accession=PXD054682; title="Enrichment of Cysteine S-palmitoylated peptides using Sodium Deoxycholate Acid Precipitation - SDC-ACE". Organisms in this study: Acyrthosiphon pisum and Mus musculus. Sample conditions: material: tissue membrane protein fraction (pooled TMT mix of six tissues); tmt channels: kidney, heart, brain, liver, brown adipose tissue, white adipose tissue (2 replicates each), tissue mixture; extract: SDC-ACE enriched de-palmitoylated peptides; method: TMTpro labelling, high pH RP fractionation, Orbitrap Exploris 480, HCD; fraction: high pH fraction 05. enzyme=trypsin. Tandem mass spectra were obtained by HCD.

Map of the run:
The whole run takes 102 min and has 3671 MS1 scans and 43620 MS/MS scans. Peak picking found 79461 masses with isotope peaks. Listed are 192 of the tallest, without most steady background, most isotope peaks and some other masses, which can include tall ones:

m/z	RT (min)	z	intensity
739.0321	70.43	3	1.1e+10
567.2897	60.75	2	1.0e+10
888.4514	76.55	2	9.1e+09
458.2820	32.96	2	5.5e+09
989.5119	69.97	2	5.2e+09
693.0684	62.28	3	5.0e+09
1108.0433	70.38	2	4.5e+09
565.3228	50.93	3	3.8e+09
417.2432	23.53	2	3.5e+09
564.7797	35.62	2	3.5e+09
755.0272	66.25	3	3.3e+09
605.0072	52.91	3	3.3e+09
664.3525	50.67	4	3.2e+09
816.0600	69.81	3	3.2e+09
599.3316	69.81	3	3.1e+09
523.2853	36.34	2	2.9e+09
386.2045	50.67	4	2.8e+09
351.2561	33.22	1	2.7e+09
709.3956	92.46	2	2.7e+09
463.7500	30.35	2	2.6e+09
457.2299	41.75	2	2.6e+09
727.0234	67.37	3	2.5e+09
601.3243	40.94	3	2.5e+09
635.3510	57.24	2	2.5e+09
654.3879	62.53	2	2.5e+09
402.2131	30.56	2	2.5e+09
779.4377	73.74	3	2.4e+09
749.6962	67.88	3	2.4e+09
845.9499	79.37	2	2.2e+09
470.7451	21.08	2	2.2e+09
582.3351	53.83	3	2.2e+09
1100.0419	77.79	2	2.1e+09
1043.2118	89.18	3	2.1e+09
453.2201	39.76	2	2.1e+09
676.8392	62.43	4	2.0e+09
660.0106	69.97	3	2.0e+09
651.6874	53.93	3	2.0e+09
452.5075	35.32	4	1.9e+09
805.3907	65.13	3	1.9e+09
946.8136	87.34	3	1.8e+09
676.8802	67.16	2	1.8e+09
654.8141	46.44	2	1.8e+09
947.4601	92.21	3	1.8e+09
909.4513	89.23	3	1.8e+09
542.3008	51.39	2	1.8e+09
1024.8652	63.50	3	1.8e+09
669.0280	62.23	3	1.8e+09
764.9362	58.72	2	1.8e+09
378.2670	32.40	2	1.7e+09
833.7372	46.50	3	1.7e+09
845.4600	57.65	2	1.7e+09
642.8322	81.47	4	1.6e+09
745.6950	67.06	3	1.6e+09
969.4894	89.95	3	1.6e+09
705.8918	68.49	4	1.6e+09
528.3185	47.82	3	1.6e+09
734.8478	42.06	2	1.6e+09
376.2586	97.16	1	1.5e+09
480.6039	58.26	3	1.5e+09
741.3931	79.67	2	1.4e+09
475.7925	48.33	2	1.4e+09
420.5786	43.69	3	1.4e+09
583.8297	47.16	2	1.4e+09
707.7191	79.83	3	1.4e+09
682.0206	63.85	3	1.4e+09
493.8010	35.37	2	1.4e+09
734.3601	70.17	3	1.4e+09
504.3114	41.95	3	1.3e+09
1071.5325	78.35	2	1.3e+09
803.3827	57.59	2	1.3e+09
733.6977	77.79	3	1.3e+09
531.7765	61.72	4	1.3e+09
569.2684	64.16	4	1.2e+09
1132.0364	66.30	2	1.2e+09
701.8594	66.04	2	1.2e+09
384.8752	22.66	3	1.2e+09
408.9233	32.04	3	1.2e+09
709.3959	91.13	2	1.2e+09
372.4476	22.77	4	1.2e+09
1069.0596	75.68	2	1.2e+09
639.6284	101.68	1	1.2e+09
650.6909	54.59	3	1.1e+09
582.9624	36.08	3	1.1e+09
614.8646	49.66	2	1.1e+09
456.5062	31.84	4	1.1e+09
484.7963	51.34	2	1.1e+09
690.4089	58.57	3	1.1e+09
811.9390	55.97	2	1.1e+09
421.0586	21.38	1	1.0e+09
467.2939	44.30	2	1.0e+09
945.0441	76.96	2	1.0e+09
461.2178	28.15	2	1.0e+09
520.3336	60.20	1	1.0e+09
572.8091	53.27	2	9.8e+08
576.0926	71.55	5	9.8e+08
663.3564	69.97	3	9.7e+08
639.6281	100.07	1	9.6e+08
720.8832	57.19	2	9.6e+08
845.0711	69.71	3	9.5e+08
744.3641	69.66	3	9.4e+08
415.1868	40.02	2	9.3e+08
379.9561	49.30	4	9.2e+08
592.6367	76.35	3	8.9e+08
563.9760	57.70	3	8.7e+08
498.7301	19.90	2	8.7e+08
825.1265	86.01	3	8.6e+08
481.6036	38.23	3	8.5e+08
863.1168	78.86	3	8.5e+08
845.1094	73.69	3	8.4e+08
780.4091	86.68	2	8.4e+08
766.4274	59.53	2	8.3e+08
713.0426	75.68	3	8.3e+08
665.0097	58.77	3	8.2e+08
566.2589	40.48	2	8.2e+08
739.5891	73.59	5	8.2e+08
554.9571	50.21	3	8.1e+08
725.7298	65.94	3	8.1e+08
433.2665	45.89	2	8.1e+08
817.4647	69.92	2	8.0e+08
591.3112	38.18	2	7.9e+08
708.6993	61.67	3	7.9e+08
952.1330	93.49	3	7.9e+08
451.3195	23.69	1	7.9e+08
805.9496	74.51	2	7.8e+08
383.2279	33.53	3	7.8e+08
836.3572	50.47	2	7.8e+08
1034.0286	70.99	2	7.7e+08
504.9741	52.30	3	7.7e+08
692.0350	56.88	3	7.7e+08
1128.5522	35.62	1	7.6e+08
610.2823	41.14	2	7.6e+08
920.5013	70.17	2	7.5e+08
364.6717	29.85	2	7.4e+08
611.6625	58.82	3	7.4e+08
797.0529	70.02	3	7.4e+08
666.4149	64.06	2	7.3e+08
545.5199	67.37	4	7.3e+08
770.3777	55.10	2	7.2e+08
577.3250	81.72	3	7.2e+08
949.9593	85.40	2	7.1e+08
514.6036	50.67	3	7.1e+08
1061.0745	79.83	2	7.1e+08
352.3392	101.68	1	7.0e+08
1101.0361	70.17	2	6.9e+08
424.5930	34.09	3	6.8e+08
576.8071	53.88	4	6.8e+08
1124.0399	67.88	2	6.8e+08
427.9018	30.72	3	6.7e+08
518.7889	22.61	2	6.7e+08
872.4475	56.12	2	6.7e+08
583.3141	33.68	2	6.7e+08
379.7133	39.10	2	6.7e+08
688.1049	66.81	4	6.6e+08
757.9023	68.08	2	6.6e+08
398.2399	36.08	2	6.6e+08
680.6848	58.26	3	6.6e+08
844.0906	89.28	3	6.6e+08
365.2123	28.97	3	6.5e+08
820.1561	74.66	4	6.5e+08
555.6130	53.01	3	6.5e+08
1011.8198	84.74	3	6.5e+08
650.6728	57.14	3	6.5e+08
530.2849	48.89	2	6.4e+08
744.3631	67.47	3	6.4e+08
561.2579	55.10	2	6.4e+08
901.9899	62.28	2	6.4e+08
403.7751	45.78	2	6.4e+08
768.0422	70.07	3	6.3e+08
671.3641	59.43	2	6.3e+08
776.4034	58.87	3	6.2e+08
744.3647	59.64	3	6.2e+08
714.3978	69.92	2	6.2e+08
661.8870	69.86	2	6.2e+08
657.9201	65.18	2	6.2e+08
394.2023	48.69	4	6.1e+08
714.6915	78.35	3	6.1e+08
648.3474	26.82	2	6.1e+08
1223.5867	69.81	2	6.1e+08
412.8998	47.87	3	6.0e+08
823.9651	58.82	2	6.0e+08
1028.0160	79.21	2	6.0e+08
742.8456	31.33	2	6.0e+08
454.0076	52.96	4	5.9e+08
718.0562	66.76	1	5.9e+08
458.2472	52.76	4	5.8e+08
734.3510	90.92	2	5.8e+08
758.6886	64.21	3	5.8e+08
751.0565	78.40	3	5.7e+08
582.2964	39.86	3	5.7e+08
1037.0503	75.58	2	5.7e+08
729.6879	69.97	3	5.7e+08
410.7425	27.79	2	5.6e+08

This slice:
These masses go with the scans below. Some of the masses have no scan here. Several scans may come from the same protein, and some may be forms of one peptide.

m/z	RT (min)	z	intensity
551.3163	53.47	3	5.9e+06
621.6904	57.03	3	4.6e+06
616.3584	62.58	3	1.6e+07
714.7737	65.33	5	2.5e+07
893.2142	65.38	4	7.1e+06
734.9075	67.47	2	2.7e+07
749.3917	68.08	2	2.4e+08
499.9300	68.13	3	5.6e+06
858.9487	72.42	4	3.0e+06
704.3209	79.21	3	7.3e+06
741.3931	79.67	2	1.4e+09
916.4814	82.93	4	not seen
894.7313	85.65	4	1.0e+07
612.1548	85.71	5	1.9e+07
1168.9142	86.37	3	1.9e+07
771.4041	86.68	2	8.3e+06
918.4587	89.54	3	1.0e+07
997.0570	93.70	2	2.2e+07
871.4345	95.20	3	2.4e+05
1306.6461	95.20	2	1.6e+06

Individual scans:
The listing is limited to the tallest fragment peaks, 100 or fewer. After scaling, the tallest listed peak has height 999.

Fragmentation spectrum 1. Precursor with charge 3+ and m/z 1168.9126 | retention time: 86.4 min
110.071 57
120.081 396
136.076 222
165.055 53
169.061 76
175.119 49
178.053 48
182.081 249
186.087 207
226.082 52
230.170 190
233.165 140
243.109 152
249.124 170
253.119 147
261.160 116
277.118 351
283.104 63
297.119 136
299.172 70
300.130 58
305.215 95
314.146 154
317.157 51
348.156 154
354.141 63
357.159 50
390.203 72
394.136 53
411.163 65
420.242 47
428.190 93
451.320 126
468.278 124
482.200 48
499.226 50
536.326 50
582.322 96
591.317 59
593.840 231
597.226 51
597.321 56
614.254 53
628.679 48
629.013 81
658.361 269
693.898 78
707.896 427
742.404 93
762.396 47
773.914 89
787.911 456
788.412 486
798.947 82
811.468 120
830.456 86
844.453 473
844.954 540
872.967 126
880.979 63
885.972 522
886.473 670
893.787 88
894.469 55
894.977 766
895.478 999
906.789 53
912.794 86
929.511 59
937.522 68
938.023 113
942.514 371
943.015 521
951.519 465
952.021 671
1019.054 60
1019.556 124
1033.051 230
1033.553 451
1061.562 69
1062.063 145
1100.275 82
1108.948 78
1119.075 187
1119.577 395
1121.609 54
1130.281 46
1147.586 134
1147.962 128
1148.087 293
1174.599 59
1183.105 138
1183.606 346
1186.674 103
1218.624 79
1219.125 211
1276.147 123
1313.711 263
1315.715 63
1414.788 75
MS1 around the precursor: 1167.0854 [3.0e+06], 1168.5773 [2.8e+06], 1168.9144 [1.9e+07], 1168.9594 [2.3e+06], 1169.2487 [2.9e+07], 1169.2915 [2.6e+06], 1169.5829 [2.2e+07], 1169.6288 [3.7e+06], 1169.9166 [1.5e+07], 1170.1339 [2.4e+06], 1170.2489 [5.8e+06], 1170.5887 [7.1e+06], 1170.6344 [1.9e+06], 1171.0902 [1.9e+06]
Best hit: (+304.21)-YNGK(+304.21)DEVC(+57.02)LTLYGDGAANQGQIFEAY
Reliability: 0.99
Source protein: Pyruvate dehydrogenase E1 component subunit alpha, somatic form, mitochondrial (Pdha1, P35486)
Peaks accounted for:
120.081: immonium F
136.076: immonium Y
182.081: y1
186.087: int(AN)
233.165: int(IF-28)
243.109: int(NQ)
249.124: int(FE-28)
253.119: y2
261.160: int(IF)
277.118: int(FE)
299.172: int(GQI)
300.130: int(NQG)
305.215: whole tag
314.146: int(ANQ)
348.156: int(FEA)
390.203: int(IFE)
428.190: int(NQGQ)
468.278: b1
536.326: b4^2
582.322: b2
593.840: b5^2
658.361: b6^2
707.896: b7^2
787.911: b8^2
788.412: b8^2 isotope
844.453: b9^2
844.954: b9^2 isotope
885.972: b10-18^2
886.473: b10-18^2 isotope
894.977: b10^2
895.478: b10^2 isotope
942.514: b11-18^2
943.015: b11-18^2 isotope
951.519: b11^2
952.021: b11^2 isotope
1033.051: b12^2
1033.553: b12^2 isotope
1061.562: b13^2
1062.063: b13^2 isotope
1119.075: b14^2
1119.577: b14^2 isotope
1147.586: b15^2
1148.087: b15^2 isotope
1174.599: b16-17^2
1183.105: b16^2
1183.606: b16^2 isotope
1186.674: b5
1218.624: b17^2
1219.125: b17^2 isotope
1315.715: b6
1414.788: b7

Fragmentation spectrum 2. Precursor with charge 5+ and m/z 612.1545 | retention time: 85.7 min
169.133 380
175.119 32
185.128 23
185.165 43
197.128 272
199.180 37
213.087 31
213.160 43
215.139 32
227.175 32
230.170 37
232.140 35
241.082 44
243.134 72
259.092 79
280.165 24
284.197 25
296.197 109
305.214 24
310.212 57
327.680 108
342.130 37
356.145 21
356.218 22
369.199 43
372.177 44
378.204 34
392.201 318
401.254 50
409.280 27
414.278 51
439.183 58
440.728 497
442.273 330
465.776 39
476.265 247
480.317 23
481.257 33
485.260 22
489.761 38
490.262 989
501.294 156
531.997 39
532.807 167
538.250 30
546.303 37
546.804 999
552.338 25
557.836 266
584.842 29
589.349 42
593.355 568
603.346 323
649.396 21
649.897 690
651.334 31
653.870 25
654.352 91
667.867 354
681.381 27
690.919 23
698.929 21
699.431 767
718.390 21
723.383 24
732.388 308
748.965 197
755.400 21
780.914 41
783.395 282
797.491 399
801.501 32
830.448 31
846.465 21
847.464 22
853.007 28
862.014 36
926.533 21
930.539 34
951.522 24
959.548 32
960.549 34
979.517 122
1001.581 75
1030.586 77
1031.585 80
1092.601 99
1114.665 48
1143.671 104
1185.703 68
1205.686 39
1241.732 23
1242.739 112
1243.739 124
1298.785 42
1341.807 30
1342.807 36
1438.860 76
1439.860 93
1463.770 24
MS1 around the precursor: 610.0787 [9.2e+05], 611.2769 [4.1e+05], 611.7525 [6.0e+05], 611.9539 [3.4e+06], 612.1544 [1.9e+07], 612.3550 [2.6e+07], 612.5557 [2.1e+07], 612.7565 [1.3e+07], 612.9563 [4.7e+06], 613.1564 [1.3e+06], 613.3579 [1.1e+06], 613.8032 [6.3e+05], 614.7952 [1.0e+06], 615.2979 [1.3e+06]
Best hit: (+304.21)-HPDEPVLLEEPVVLALAEK(+304.21)HGR
Reliability: 0.99
Source protein: Aldo-keto reductase family 1 member A1 (Akr1a1, Q9JII6)
Peaks accounted for:
169.133: int(PV-28)
175.119: y1
185.128: int(LA)
185.165: int(VL-28)
197.128: int(PV)
199.180: int(LL-28)
213.087: int(PD)
213.160: int(VL)
215.139: int(LE-28)
227.175: int(LL)
232.140: y2
241.082: int(EE-18)
243.134: int(LE)
259.092: int(EE)
284.197: int(VLA)
296.197: int(PVV)
305.214: whole tag
310.212: int(PVL)
327.680: b3^2
342.130: int(PDE)
356.145: int(EEP)
356.218: int(LLE)
369.199: y3
372.177: int(LEE)
392.201: b4^2
401.254: y4^2
409.280: int(PVVL)
414.278: a1
439.183: int(PDEP)
440.728: b5^2
442.273: b1
465.776: y5^2
480.317: int(PVVLA)
481.257: b6-18^2
485.260: int(LLEE)
490.262: b6^2
501.294: y6^2
531.997: y12^3
538.250: int(PDEPV)
546.804: b7^2
552.338: int(PVLLE)
557.836: y7^2
584.842: y8-17^2
593.355: y8^2
603.346: b8^2
649.897: y9^2
651.334: int(PDEPVL)
654.352: b3
667.867: b9^2
681.381: int(PVLLEE)
690.919: y10-17^2
699.431: y10^2
723.383: b10-18^2
732.388: b10^2
748.965: y11^2
755.400: a4
780.914: b11^2
783.395: b4
797.491: y12^2
801.501: y4
830.448: b12^2
853.007: y13-18^2
862.014: y13^2
926.533: y14^2
930.539: y5
951.522: a6
979.517: b6
1001.581: y6
1092.601: b7
1114.665: y7
1185.703: y8
1205.686: b8
1298.785: y9
1463.770: b10

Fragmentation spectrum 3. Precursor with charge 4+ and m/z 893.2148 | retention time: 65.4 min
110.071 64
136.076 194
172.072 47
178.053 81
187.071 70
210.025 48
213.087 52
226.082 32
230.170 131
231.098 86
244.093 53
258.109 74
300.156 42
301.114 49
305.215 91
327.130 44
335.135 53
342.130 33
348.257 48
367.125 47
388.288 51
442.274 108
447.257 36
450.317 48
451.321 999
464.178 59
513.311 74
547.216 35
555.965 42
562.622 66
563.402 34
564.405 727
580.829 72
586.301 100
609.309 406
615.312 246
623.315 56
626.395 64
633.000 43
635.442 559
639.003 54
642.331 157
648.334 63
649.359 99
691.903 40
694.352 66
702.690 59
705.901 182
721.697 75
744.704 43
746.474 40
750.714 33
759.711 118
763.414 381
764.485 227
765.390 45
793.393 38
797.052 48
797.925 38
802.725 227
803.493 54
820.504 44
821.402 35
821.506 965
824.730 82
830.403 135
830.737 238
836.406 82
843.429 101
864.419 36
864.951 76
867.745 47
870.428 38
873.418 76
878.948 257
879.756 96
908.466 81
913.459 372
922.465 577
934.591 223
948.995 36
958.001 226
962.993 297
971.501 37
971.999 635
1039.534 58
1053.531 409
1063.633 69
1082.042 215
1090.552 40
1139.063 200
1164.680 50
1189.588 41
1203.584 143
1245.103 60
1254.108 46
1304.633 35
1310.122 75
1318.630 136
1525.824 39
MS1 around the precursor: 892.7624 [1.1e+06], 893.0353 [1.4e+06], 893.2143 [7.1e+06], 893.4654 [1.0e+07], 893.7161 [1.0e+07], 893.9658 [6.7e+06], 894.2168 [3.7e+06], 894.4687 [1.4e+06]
Best hit: (+304.21)-HALSAGYRHIDC(+57.02)ASVYGNETEIGEALK(+304.21)
Reliability: 0.99
Source protein: Aldo-keto reductase family 1 member A1 (Akr1a1, Q9JII6)
Peaks accounted for:
110.071: immonium H
136.076: immonium Y
172.072: int(GN)
187.071: int(GE)
213.087: int(ET-18)
226.082: int(NE-18)
231.098: int(ET)
244.093: int(NE)
258.109: int(GEA)
300.156: int(EIG)
301.114: int(GNE)
305.215: whole tag
335.135: int(YGN)
442.274: b1
451.321: y1
464.178: int(YGNE)
513.311: b2
562.622: b12^3
564.405: y2
580.829: b8^2
586.301: b13^3
615.312: b14^3
626.395: b3
635.442: y3
648.334: b15^3
649.359: b9^2
702.690: b16^3
705.901: b10^2
721.697: b17^3
746.474: y4-18
759.711: b18^3
763.414: b11^2
764.485: y4
802.725: b19^3
803.493: y5-18
821.506: y5
836.406: b20^3
843.429: b12^2
870.428: b13-17^2
878.948: b13^2
913.459: b14-18^2
922.465: b14^2
934.591: y6
962.993: b15-18^2
971.999: b15^2
1053.531: b16^2
1063.633: y7
1082.042: b17^2
1139.063: b18^2
1164.680: y8
1203.584: b19^2
1245.103: b20-18^2
1254.108: b20^2
1310.122: b21-17^2
1318.630: b21^2
1525.824: b11

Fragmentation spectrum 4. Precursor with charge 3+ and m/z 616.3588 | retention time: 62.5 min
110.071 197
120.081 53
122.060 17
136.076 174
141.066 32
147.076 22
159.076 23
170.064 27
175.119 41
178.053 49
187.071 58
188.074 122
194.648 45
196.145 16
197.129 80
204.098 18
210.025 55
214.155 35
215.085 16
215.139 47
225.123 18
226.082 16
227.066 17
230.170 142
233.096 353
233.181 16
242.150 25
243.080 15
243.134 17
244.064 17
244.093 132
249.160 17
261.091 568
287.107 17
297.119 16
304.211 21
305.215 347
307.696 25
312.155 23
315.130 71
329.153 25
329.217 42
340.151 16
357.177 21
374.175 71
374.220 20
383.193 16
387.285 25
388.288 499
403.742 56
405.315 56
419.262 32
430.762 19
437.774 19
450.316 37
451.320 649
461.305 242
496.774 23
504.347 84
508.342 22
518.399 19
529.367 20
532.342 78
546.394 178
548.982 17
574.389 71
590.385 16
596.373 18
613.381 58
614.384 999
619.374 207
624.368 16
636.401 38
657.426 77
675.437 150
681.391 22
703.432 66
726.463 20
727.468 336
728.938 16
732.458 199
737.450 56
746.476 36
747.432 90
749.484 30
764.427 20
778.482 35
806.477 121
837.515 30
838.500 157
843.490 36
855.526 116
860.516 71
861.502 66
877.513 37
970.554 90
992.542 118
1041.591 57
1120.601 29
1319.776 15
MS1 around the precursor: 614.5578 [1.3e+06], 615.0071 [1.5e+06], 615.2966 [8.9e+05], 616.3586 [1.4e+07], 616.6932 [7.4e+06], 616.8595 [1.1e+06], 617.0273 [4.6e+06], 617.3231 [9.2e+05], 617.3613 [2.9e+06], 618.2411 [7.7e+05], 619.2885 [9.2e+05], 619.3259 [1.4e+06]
Best hit: MELK(+304.21)ADQLYK(+304.21)
Reliability: 0.99
Source protein: Pyruvate dehydrogenase E1 component subunit alpha, somatic form, mitochondrial (Pdha1, P35486) (or a close relative)
Peaks accounted for:
136.076: immonium Y
159.076: int(AD-28)
187.071: int(AD)
214.155: int(QL-28)
215.139: int(EL-28)
225.123: int(EL-18)
233.096: a2
242.150: int(QL)
243.080: b2-18
243.134: int(EL)
244.093: int(DQ)
261.091: b2
305.215: whole tag
307.696: y2^2
315.130: int(ADQ)
357.177: int(DQL)
374.175: b3
403.742: b4^2
451.320: y1
496.774: b6^2
504.347: int(K(+304.21)A)
518.399: int(LK(+304.21)-28)
546.394: int(LK(+304.21))
596.373: y2-18
614.384: y2
619.374: int(K(+304.21)AD)
657.426: int(ELK(+304.21)-18)
675.437: int(ELK(+304.21))
727.468: y3
728.938: y7-17^2
732.458: int(LK(+304.21)AD)
737.450: y7^2
746.476: int(ELK(+304.21)A)
747.432: int(K(+304.21)ADQ)
778.482: a4
806.477: b4
837.515: y4-18
838.500: y4-17
855.526: y4
877.513: b5
970.554: y5
992.542: b6
1041.591: y6
1120.601: b7

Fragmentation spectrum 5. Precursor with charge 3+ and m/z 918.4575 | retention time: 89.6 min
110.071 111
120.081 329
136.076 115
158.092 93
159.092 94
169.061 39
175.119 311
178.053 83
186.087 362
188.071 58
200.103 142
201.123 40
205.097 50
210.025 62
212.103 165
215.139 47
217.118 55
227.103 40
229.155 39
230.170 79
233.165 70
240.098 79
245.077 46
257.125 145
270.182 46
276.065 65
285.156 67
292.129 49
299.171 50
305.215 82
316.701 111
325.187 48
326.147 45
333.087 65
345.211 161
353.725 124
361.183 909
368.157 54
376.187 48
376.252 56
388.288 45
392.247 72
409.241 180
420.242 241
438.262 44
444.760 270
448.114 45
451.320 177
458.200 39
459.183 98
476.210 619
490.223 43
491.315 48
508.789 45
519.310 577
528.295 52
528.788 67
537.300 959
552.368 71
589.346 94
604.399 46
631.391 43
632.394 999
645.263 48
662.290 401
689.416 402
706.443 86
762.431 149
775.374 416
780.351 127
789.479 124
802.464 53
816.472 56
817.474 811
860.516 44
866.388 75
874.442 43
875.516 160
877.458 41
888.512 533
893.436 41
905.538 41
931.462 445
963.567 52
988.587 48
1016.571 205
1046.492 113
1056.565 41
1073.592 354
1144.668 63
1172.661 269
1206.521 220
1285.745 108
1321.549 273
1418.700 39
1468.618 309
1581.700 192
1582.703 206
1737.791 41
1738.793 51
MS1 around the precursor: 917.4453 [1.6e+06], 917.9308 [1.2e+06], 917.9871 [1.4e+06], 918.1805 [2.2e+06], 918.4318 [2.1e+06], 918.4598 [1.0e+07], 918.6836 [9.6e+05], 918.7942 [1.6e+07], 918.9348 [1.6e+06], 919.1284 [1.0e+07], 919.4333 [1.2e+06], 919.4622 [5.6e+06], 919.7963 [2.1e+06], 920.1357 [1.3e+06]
Best hit: (+304.21)-DVLGQAQGVLFDC(+57.02)DGVLWN(+0.98)GER
Reliability: 0.99
Source protein: Chronophin (Pdxp, P60487)
Peaks accounted for:
120.081: immonium F
158.092: y1-17
159.092: immonium W
175.119: y1
186.087: int(GQ)
200.103: int(QA)
257.125: int(GQA)
270.182: int(VLG)
276.065: int(DC(+57.02))
285.156: int(QGV)
299.171: int(LGQ)
305.215: whole tag
333.087: int(C(+57.02)DG)
361.183: y3
376.187: int(LFD)
392.247: a1
420.242: b1
448.114: int(DC(+57.02)DG)
458.200: y4-18
459.183: y4-17
476.210: y4
491.315: a2
519.310: b2
604.399: a3
632.394: b3
645.263: y5-17
662.290: y5
689.416: b4
775.374: y6
789.479: a5
817.474: b5
860.516: a6
874.442: y7
888.512: b6
931.462: y8
1016.571: b7
1046.492: y9
1056.565: b8-17
1073.592: b8
1144.668: a9
1172.661: b9
1206.521: y10
1285.745: b10
1321.549: y11
1468.618: y12
1581.700: y13
1582.703: y13 isotope
1737.791: y15
1738.793: y15 isotope

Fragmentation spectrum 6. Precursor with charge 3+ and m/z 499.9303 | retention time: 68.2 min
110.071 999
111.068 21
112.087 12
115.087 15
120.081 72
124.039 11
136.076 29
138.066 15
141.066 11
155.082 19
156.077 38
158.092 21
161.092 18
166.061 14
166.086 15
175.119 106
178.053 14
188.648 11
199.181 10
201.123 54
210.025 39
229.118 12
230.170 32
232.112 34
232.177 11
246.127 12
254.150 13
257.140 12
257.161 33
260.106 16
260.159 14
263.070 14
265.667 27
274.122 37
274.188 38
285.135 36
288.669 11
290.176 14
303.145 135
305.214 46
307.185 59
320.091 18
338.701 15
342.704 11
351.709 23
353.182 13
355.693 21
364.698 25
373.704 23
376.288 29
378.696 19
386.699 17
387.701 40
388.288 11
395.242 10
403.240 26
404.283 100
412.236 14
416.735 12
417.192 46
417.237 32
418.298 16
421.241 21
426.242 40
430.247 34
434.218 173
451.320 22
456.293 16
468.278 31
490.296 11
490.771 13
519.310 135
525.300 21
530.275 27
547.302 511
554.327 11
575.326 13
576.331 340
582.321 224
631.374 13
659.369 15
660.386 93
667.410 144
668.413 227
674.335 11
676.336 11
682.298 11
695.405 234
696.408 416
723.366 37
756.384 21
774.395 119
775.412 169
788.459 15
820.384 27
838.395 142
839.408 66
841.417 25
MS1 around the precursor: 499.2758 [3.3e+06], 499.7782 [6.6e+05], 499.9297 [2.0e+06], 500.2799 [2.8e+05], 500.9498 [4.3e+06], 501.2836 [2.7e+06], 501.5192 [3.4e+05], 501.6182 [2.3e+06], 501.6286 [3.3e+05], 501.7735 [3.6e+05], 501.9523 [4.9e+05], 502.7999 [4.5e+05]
Best hit: (+304.21)-VDGM(+15.99)DILC(+57.02)VR
Reliability: 0.99
Source protein: Pyruvate dehydrogenase E1 component subunit alpha, somatic form, mitochondrial (Pdha1, P35486)
Peaks accounted for:
112.087: immonium R-17
158.092: y1-17
175.119: y1
257.161: y2-17
274.188: y2
305.214: whole tag
320.091: int(DGM(+15.99))
376.288: a1
404.283: b1
417.192: y3-17
434.218: y3
519.310: b2
530.275: y4-17
547.302: y4
576.331: b3
659.369: b4-64
660.386: y5
723.366: b4
774.395: b5-64
775.412: y6
820.384: b5-18
838.395: b5

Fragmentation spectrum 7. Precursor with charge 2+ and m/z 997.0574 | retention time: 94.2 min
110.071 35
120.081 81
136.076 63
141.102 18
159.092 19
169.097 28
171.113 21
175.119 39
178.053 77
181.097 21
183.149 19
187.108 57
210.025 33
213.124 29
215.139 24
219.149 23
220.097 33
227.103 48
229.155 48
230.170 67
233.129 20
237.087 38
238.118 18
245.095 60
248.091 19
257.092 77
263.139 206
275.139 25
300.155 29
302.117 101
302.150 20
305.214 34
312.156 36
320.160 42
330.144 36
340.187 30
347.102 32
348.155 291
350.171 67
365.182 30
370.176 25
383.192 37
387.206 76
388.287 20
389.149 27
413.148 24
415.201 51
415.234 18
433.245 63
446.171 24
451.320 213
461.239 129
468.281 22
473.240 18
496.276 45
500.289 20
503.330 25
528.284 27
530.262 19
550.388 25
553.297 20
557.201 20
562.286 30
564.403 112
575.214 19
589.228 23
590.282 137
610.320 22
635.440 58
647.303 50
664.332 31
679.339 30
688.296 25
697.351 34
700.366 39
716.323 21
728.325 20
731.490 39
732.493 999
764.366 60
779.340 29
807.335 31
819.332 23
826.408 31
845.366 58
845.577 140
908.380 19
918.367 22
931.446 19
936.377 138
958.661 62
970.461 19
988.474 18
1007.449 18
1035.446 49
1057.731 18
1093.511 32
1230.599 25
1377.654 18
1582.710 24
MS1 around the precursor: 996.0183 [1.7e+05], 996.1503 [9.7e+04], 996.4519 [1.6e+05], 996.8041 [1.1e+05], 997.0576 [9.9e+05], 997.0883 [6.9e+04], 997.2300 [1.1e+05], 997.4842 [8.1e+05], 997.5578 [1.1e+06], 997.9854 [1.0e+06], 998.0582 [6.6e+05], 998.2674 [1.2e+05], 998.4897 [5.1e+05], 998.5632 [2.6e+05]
Best hit: unassigned

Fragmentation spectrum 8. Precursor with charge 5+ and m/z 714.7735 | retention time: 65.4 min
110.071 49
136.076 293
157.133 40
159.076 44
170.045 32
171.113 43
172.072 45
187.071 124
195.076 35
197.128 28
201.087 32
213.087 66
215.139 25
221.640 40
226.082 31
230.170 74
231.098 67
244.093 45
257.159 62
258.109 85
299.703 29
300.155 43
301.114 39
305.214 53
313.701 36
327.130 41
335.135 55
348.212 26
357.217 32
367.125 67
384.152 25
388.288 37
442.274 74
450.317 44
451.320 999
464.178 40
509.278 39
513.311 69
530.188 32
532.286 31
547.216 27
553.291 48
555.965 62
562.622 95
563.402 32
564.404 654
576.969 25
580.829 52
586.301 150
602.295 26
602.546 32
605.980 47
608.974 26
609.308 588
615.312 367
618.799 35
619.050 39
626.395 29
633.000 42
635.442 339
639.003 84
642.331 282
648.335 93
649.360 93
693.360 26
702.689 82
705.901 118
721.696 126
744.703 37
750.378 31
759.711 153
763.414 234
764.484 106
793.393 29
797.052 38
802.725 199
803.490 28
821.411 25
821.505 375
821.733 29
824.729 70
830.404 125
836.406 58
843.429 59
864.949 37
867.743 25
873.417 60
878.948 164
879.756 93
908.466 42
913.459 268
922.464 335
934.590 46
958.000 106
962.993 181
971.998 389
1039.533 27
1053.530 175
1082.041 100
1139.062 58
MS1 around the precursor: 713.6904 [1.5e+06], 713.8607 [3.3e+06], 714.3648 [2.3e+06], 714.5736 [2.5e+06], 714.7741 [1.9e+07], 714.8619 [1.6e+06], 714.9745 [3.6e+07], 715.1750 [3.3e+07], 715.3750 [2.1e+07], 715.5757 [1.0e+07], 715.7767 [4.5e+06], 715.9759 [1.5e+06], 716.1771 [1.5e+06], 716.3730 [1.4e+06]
Same neutral mass as scan 3, at another charge and at about the same time. Recurring here: that scan's b19^3, b20^3, y1, y2, y3, y4, y5 and y6.
Best hit: (+304.21)-HALSAGYRHIDC(+57.02)ASVYGNETEIGEALK(+304.21)
Reliability: 0.99
Source protein: Aldo-keto reductase family 1 member A1 (Akr1a1, Q9JII6)
Peaks accounted for:
110.071: immonium H
136.076: immonium Y
159.076: int(SA)
171.113: int(IG)
172.072: int(GN)
187.071: int(GE)
201.087: int(EA)
213.087: int(ET-18)
221.640: b1^2
226.082: int(NE-18)
231.098: int(ET)
244.093: int(NE)
257.159: b2^2
258.109: int(GEA)
300.155: int(EIG)
301.114: int(GNE)
305.214: whole tag
313.701: b3^2
335.135: int(YGN)
348.212: b4-18^2
357.217: b4^2
442.274: b1
451.320: y1
464.178: int(YGNE)
509.278: b11^3
513.311: b2
562.622: b12^3
564.404: y2
580.829: b8^2
586.301: b13^3
615.312: b14^3
626.395: b3
635.442: y3
648.335: b15^3
649.360: b9^2
702.689: b16^3
705.901: b10^2
721.696: b17^3
759.711: b18^3
763.414: b11^2
764.484: y4
802.725: b19^3
803.490: y5-18
821.505: y5
836.406: b20^3
843.429: b12^2
878.948: b13^2
913.459: b14-18^2
922.464: b14^2
934.590: y6
962.993: b15-18^2
971.998: b15^2
1053.530: b16^2
1082.041: b17^2
1139.062: b18^2

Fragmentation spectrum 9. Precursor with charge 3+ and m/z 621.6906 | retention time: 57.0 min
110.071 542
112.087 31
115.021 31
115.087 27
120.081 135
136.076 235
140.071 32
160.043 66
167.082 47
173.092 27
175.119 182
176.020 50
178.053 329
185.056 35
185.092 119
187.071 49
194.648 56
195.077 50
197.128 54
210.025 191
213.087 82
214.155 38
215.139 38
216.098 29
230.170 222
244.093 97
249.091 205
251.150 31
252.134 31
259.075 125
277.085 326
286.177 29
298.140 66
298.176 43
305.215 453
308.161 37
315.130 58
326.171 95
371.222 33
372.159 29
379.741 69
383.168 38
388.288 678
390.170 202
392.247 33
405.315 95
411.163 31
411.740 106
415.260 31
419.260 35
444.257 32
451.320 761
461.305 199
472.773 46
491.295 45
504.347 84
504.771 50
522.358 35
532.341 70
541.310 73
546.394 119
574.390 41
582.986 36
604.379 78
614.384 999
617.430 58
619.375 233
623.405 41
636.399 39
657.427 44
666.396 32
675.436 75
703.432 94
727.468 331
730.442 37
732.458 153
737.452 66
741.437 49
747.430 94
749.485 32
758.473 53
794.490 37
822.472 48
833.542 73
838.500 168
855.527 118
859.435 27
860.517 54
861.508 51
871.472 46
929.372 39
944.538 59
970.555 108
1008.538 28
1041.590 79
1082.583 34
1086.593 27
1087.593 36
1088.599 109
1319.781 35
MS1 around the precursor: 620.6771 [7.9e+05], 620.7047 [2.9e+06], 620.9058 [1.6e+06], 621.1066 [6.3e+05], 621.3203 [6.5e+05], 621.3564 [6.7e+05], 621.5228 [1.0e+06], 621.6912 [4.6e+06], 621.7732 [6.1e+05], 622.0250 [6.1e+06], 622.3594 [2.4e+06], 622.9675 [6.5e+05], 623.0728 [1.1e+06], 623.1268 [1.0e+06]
Relative to scan 4, the neutral mass is about 16.00 Da heavier. The peaks in common include that scan's y1, y2, y3, y4, y5, y6 and y7^2. Shifted by that mass, divided by the ion's charge: that scan's b2 to 277.085, b3 to 390.170, b4 to 822.472, b4^2 to 411.740, b6 to 1008.538.
Best hit: M(+15.99)ELK(+304.21)ADQLYK(+304.21)
Reliability: 0.99
Source protein: Pyruvate dehydrogenase E1 component subunit alpha, somatic form, mitochondrial (Pdha1, P35486) (or a close relative)
Peaks accounted for:
136.076: immonium Y
213.087: b2-64
249.091: a2
259.075: b2-18
277.085: b2
305.215: whole tag
315.130: int(ADQ)
326.171: b3-64
372.159: b3-18
390.170: b3
411.740: b4^2
451.320: y1
504.771: b6^2
614.384: y2
617.430: int(LK(+304.21)A)
619.375: int(K(+304.21)AD)
657.427: int(ELK(+304.21)-18)
675.436: int(ELK(+304.21))
727.468: y3
732.458: int(LK(+304.21)AD)
737.452: y7^2
747.430: int(K(+304.21)ADQ)
758.473: b4-64
822.472: b4
838.500: y4-17
855.527: y4
944.538: b6-64
970.555: y5
1008.538: b6
1041.590: y6

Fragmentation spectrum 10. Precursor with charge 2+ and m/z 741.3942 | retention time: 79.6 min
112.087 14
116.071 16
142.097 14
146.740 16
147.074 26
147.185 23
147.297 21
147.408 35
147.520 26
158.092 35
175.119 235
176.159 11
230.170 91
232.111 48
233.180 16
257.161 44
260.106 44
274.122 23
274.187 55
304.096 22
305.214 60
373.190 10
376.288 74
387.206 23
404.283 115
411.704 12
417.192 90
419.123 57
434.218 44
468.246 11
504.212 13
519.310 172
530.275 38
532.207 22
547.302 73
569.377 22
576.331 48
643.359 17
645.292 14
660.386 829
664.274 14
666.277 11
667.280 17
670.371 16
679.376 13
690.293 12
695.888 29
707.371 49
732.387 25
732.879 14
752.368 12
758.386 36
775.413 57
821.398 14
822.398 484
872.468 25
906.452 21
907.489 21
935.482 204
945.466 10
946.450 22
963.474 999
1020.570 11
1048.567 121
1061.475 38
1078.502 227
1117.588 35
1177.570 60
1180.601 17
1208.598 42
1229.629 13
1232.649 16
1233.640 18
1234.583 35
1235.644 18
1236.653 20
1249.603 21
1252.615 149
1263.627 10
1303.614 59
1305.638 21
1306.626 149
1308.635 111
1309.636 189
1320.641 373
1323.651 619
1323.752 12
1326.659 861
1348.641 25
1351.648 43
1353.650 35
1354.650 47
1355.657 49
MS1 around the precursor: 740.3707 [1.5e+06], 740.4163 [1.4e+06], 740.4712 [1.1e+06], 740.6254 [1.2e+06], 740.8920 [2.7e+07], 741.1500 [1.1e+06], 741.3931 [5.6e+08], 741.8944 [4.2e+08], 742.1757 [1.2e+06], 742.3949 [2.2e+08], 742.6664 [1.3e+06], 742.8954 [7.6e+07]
Against scan 6, this peptide measures about 16.00 Da lighter. Shared peaks include that scan's b2, b3, y1, y2, y3, y4, y5 and y6. Moved by the same mass: that scan's b4 to 707.371, b5 to 822.398.
Best hit: (+304.21)-VDGMDILC(+57.02)VR
Reliability: 0.99
Source protein: Pyruvate dehydrogenase E1 component subunit alpha, somatic form, mitochondrial (Pdha1, P35486)
Peaks accounted for:
112.087: immonium R-17
158.092: y1-17
175.119: y1
232.111: int(C(+57.02)V-28)
257.161: y2-17
260.106: int(C(+57.02)V)
274.122: int(LC(+57.02))
274.187: y2
304.096: int(DGM)
305.214: whole tag
373.190: int(LC(+57.02)V)
376.288: a1
387.206: int(ILC(+57.02))
404.283: b1
417.192: y3-17
419.123: int(DGMD)
434.218: y3
519.310: b2
530.275: y4-17
547.302: y4
576.331: b3
643.359: y5-17
660.386: y5
679.376: a4
707.371: b4
732.387: parent-18^2
732.879: parent-17^2
758.386: y6-17
775.413: y6
822.398: b5
906.452: y7
907.489: a6
935.482: b6
945.466: y8-18
946.450: y8-17
963.474: y8
1020.570: a7
1048.567: b7
1061.475: y9-17
1078.502: y9
1180.601: a8
1208.598: b8

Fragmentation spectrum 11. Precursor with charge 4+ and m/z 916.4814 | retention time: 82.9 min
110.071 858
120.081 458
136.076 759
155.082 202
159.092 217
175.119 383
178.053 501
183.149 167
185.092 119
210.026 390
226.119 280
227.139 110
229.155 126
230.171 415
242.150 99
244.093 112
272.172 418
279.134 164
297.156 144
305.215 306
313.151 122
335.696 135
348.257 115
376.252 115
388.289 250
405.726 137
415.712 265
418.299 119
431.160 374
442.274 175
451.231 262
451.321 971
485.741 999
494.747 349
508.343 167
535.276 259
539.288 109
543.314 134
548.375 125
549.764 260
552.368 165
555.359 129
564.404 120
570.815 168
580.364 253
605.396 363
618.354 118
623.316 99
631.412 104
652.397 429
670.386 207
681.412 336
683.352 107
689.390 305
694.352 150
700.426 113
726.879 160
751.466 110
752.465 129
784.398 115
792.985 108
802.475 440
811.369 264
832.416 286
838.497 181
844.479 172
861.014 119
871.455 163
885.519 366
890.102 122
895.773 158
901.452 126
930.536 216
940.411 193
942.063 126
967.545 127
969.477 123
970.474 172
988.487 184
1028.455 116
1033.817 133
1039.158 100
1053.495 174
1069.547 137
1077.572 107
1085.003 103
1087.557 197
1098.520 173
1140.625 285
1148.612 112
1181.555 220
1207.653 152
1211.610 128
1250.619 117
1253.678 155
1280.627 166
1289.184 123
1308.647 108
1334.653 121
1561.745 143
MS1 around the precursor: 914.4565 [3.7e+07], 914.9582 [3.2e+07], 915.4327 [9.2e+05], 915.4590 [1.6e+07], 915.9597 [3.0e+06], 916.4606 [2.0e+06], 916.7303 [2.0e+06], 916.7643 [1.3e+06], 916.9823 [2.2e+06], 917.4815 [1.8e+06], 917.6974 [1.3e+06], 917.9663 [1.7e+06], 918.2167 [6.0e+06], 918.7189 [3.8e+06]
Best hit: (+304.21)-HIDC(+57.02)ASVYGNETEIGEALK(+304.21)ESVGSGK(+304.21)
Reliability: 0.99
Source protein: Aldo-keto reductase family 1 member A1 (Akr1a1, Q9JII6)
Peaks accounted for:
110.071: immonium H
136.076: immonium Y
305.215: whole tag
335.696: b3^2
415.712: b4^2
442.274: b1
451.231: b5^2
451.321: y1
485.741: b6-18^2
494.747: b6^2
508.343: y2
535.276: b7-18^2
555.359: b2
652.397: y4
670.386: b3
700.426: y8^2
751.466: y5
838.497: y6
885.519: y12^2
901.452: b5
942.063: y13^2
967.545: y7
970.474: b6-18
988.487: b6
1069.547: b7-18
1087.557: b7
1250.619: b8

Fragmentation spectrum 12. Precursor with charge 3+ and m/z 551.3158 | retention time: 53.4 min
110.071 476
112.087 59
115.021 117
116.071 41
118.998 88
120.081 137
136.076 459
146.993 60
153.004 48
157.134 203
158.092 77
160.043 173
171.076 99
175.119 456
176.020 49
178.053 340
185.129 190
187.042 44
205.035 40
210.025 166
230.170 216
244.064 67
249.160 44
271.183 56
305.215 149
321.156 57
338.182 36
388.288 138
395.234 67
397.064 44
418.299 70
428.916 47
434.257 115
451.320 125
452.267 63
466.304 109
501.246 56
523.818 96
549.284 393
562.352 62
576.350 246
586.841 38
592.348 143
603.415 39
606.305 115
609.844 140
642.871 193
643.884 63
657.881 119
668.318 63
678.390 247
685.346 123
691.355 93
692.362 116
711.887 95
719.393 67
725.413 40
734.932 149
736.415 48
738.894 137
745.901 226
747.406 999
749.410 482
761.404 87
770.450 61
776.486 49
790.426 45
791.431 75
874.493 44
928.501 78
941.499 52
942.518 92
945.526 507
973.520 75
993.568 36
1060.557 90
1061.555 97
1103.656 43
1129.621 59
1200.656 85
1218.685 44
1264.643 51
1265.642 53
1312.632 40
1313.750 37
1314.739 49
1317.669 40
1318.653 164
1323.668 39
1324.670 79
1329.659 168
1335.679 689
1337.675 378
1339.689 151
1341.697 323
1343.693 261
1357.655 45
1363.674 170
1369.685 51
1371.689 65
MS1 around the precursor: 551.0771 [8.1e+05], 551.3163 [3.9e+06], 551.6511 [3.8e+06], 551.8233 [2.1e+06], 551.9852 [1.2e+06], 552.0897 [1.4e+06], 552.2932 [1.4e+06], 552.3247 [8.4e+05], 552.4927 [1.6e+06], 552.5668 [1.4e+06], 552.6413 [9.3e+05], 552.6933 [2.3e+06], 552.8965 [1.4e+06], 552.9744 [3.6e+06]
Best hit: (+304.21)-EDGLK(+304.21)YYR
Reliability: 0.99
Source protein: Pyruvate dehydrogenase E1 component subunit alpha, somatic form, mitochondrial (Pdha1, P35486)
Peaks accounted for:
112.087: immonium R-17
136.076: immonium Y
158.092: y1-17
175.119: y1
305.215: whole tag
321.156: y2-17
338.182: y2
434.257: b1
501.246: y3
523.818: y5^2
549.284: b2
576.350: b5^2
606.305: b3
609.844: y7^2
657.881: b6^2
719.393: b4
1103.656: y6
1218.685: y7

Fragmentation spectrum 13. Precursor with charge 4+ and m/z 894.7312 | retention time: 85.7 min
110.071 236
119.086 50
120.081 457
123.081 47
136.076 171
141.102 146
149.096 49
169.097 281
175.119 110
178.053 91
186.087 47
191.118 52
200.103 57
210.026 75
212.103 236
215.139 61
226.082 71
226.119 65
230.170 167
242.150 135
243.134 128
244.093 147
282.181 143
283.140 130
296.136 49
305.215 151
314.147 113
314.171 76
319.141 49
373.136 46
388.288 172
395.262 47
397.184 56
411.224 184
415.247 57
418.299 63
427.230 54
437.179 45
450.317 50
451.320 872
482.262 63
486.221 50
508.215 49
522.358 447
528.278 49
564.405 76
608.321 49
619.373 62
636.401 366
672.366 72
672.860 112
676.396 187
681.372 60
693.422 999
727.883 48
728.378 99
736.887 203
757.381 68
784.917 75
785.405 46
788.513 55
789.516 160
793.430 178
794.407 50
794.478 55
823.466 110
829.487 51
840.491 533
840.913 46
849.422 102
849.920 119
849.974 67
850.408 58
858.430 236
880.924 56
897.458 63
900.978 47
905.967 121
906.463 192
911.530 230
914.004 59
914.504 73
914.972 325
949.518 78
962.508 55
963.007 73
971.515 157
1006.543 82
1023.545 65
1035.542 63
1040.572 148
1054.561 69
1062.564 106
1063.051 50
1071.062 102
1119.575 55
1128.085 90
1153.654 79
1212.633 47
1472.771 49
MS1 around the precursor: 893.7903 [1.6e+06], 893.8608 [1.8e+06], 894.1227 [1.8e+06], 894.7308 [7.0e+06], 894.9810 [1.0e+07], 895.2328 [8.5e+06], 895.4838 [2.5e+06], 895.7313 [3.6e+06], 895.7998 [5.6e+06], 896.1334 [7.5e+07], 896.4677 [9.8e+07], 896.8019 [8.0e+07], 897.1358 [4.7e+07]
Best hit: ENPNANK(+304.21)GTLEDQIIQANPALEAFGNAK(+304.21)
Reliability: 0.99
Source protein: Myosin-6 (Myh6, Q02566)
Peaks accounted for:
120.081: immonium F
141.102: int(PA-28)
169.097: int(PA)
186.087: int(NA)
200.103: int(QA)
212.103: int(NP)
215.139: int(TL)
226.082: b2-18
242.150: int(QI)
243.134: int(LE)
244.093: b2
282.181: int(PAL)
283.140: int(PNA)
305.215: whole tag
314.147: int(QAN)
314.171: int(ALE)
319.141: int(FGN)
373.136: int(EDQ)
397.184: int(NPNA)
411.224: int(PALE)
427.230: int(IQAN)
437.179: b4-18
451.320: y1
482.262: int(PALEA)
486.221: int(LEDQ)
508.215: b5-18
522.358: y2
528.278: b7-17^2
619.373: y3-17
636.401: y3
672.366: b10^2
676.396: y4-17
693.422: y4
727.883: b11-18^2
728.378: b11-17^2
736.887: b11^2
794.407: b12^2
823.466: y5-17
829.487: int(PNANK(+304.21))
840.491: y5
849.422: b13-18^2
849.920: b13-17^2
858.430: b13^2
905.967: b14-18^2
906.463: b14-17^2
911.530: y6
914.972: b14^2
962.508: b15-18^2
963.007: b15-17^2
971.515: b15^2
1023.545: y7-17
1035.542: b16^2
1040.572: y7
1054.561: b7-18
1071.062: b17^2
1119.575: b18-17^2
1128.085: b18^2
1153.654: y8
1212.633: b9-18
1472.771: b11

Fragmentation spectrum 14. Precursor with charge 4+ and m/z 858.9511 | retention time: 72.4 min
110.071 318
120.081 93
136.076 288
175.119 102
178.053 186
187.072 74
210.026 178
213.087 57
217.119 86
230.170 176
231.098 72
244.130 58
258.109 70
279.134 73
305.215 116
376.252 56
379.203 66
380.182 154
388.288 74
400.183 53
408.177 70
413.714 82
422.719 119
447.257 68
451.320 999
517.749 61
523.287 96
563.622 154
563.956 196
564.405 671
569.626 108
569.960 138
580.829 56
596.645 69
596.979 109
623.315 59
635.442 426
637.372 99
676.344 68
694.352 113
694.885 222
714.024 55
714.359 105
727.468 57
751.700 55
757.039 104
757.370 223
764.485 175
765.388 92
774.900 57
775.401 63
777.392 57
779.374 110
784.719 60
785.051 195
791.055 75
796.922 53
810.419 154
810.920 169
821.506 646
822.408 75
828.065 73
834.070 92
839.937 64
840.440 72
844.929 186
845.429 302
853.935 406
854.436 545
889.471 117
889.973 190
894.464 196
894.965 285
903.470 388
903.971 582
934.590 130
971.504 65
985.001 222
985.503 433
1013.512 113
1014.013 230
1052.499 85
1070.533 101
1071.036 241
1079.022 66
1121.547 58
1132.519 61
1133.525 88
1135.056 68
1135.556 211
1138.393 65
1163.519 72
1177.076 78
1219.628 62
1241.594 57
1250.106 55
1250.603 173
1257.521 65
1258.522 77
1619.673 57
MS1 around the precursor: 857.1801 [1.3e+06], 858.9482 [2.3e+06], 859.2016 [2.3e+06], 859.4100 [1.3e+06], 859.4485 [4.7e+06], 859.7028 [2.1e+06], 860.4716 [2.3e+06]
Compared with scan 3, this peptide measures about 137.05 Da lighter. Recurring here: that scan's y1, y2, y3, y4, y5 and y6. Shifted by that mass, divided by the ion's charge: scan 3's b2 to 376.252 (b1 here), b9^2 to 580.829 (b8^2 here), b10^2 to 637.372 (b9^2 here), b11^2 to 694.885 (b10^2 here), b12^2 to 774.900 (b11^2 here).
Best hit: (+304.21)-ALSAGYRHIDC(+57.02)ASVYGNETEIGEALK(+304.21)
Reliability: 0.99
Source protein: Aldo-keto reductase family 1 member A1 (Akr1a1, Q9JII6)
Peaks accounted for:
110.071: immonium H
136.076: immonium Y
187.072: int(GE)
213.087: int(ET-18)
231.098: int(ET)
258.109: int(GEA)
305.215: whole tag
376.252: b1
451.320: y1
564.405: y2
569.626: b13^3
569.960: b13^3 isotope
580.829: b8^2
635.442: y3
637.372: b9^2
694.885: b10^2
714.024: b17^3
714.359: b17^3 isotope
757.039: b18^3
757.370: b18^3 isotope
764.485: y4
774.900: b11^2
775.401: b11^2 isotope
810.419: b12^2
810.920: b12^2 isotope
821.506: y5
844.929: b13-18^2
845.429: b13-17^2
853.935: b13^2
854.436: b13^2 isotope
894.464: b14-18^2
894.965: b14-18^2 isotope
903.470: b14^2
903.971: b14^2 isotope
934.590: y6
985.001: b15^2
985.503: b15^2 isotope
1013.512: b16^2
1014.013: y16-18^2
1070.533: b17^2
1071.036: b17^2 isotope
1135.056: b18^2
1177.076: b19-17^2
1241.594: b20-17^2
1250.106: b20^2

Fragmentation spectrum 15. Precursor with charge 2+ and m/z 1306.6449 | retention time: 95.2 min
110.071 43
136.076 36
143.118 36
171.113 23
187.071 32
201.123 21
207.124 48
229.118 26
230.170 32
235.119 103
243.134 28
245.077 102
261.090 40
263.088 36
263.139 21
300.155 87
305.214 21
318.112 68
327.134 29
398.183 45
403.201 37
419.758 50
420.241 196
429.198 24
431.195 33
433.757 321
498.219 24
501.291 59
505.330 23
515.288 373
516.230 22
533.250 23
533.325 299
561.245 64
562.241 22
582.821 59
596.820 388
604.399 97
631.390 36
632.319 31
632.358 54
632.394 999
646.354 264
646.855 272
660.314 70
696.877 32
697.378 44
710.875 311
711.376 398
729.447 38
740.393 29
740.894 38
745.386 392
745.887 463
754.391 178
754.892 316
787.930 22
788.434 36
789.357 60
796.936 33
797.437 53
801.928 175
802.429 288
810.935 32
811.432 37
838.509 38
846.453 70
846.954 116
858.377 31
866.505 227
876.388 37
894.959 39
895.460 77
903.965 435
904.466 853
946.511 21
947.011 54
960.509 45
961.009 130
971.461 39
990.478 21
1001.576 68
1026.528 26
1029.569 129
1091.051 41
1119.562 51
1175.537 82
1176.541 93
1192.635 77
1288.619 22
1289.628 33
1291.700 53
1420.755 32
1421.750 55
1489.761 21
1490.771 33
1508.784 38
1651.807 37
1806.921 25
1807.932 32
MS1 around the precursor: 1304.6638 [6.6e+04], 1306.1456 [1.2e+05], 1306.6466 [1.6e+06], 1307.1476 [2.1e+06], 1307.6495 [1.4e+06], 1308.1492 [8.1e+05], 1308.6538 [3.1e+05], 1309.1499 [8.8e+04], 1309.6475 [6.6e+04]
Best hit: (+304.21)-DLVPHYYVESIADLMEGLED
Reliability: 0.99
Source protein: Chronophin (Pdxp, P60487)
Peaks accounted for:
110.071: immonium H
136.076: immonium Y
245.077: y2-18
263.088: y2
300.155: int(IAD)
305.214: whole tag
318.112: int(MEG)
398.183: int(PHY)
420.241: b1
429.198: int(EGLE)
431.195: int(ADLM)
505.330: a2
533.325: b2
561.245: int(PHYY)
562.241: y5
604.399: a3
632.394: b3
660.314: int(PHYYV)
729.447: b4
745.386: b10-18^2
745.887: b10-18^2 isotope
754.391: b10^2
754.892: b10^2 isotope
789.357: int(PHYYVE)
801.928: b11-18^2
802.429: b11-18^2 isotope
810.935: b11^2
811.432: b11^2 isotope
838.509: a5
846.453: b12^2
846.954: b12^2 isotope
866.505: b5
894.959: b13-18^2
895.460: b13-18^2 isotope
903.965: b13^2
904.466: b13^2 isotope
960.509: b14^2
1001.576: a6
1029.569: b6
1192.635: b7
1291.700: b8
1420.755: b9
1421.750: b9 isotope
1489.761: b10-18
1490.771: b10-18 isotope
1806.921: b13
1807.932: b13 isotope

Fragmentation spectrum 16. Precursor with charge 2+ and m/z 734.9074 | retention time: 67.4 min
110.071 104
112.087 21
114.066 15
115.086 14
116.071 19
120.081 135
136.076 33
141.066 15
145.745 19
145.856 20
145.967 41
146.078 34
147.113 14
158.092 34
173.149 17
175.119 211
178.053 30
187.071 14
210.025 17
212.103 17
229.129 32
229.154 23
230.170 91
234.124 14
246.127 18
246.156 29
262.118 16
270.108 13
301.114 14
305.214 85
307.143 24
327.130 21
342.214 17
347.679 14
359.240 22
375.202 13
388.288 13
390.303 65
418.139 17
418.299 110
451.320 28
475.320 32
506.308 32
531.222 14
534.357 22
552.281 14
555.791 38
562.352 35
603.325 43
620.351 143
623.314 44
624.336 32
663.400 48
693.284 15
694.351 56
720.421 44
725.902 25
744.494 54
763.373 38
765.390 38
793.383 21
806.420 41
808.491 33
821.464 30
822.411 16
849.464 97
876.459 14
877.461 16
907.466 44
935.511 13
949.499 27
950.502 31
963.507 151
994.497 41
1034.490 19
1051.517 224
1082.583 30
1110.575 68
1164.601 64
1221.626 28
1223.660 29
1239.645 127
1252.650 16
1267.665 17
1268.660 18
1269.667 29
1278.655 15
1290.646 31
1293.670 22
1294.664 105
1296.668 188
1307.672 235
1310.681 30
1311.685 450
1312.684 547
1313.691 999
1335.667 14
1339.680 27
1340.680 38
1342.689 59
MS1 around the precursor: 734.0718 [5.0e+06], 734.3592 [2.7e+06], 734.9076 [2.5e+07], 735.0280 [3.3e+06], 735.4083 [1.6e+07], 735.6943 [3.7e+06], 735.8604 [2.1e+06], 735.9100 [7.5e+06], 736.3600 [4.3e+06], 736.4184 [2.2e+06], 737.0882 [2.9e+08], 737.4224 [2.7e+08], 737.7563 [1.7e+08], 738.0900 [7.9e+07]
Best hit: (+304.21)-LGSTGENFLAR
Reliability: 0.99
Source protein: Alpha-methylacyl-CoA racemase (Amacr, O09174)
Peaks accounted for:
112.087: immonium R-17
120.081: immonium F
158.092: y1-17
175.119: y1
229.129: y2-17
246.156: y2
301.114: int(GEN)
305.214: whole tag
342.214: y3-17
359.240: y3
375.202: y6^2
390.303: a1
418.299: b1
475.320: b2
506.308: y4
534.357: a3
562.352: b3
603.325: y5-17
620.351: y5
663.400: b4
720.421: b5
725.902: parent-18^2
806.420: y7
821.464: a6
849.464: b6
907.466: y8
935.511: a7
963.507: b7
994.497: y9
1034.490: y10-17
1051.517: y10
1082.583: a8
1110.575: b8
1223.660: b9

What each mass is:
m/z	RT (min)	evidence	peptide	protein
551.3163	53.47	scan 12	(+304.21)-EDGLK(+304.21)YYR	Pdha1
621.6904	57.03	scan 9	M(+15.99)ELK(+304.21)ADQLYK(+304.21)	Pdha1 (or a close relative)
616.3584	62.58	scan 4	MELK(+304.21)ADQLYK(+304.21)	Pdha1 (or a close relative)
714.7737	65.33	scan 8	(+304.21)-HALSAGYRHIDC(+57.02)ASVYGNETEIGEALK(+304.21)	Akr1a1
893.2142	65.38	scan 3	(+304.21)-HALSAGYRHIDC(+57.02)ASVYGNETEIGEALK(+304.21)	Akr1a1
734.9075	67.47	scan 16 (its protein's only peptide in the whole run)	(+304.21)-LGSTGENFLAR	Amacr (rests on one peptide)
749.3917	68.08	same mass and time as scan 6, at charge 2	(+304.21)-VDGM(+15.99)DILC(+57.02)VR	Pdha1
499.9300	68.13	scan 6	(+304.21)-VDGM(+15.99)DILC(+57.02)VR	Pdha1
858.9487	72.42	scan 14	(+304.21)-ALSAGYRHIDC(+57.02)ASVYGNETEIGEALK(+304.21)	Akr1a1
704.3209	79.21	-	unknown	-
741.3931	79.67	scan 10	(+304.21)-VDGMDILC(+57.02)VR	Pdha1
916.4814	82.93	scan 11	(+304.21)-HIDC(+57.02)ASVYGNETEIGEALK(+304.21)ESVGSGK(+304.21)	Akr1a1
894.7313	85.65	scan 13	ENPNANK(+304.21)GTLEDQIIQANPALEAFGNAK(+304.21)	Myh6
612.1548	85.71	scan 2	(+304.21)-HPDEPVLLEEPVVLALAEK(+304.21)HGR	Akr1a1
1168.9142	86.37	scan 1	(+304.21)-YNGK(+304.21)DEVC(+57.02)LTLYGDGAANQGQIFEAY	Pdha1
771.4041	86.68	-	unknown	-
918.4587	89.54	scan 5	(+304.21)-DVLGQAQGVLFDC(+57.02)DGVLWN(+0.98)GER	Pdxp
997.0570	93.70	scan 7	unknown	-
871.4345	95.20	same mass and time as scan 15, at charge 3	(+304.21)-DLVPHYYVESIADLMEGLED	Pdxp
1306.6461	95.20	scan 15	(+304.21)-DLVPHYYVESIADLMEGLED	Pdxp

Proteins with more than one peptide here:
- Scans 1, 4, 6, 9, 10 and 12: 4 peptides of Pyruvate dehydrogenase E1 component subunit alpha, somatic form, mitochondrial (Pdha1, P35486). These scans cover residues 59-66, 74-83, 183-208 and 254-263 of its 390 residues. 1 of the peptides could also come from a close relative.
- Scans 2, 3, 8, 11 and 14: 4 peptides of Aldo-keto reductase family 1 member A1 (Akr1a1, Q9JII6). These scans cover residues 35-68 and 222-243 of its 325 residues.
- Scans 5 and 15: 2 peptides of Chronophin (Pdxp, P60487). These scans cover residues 14-35 and 273-292 of its 292 residues.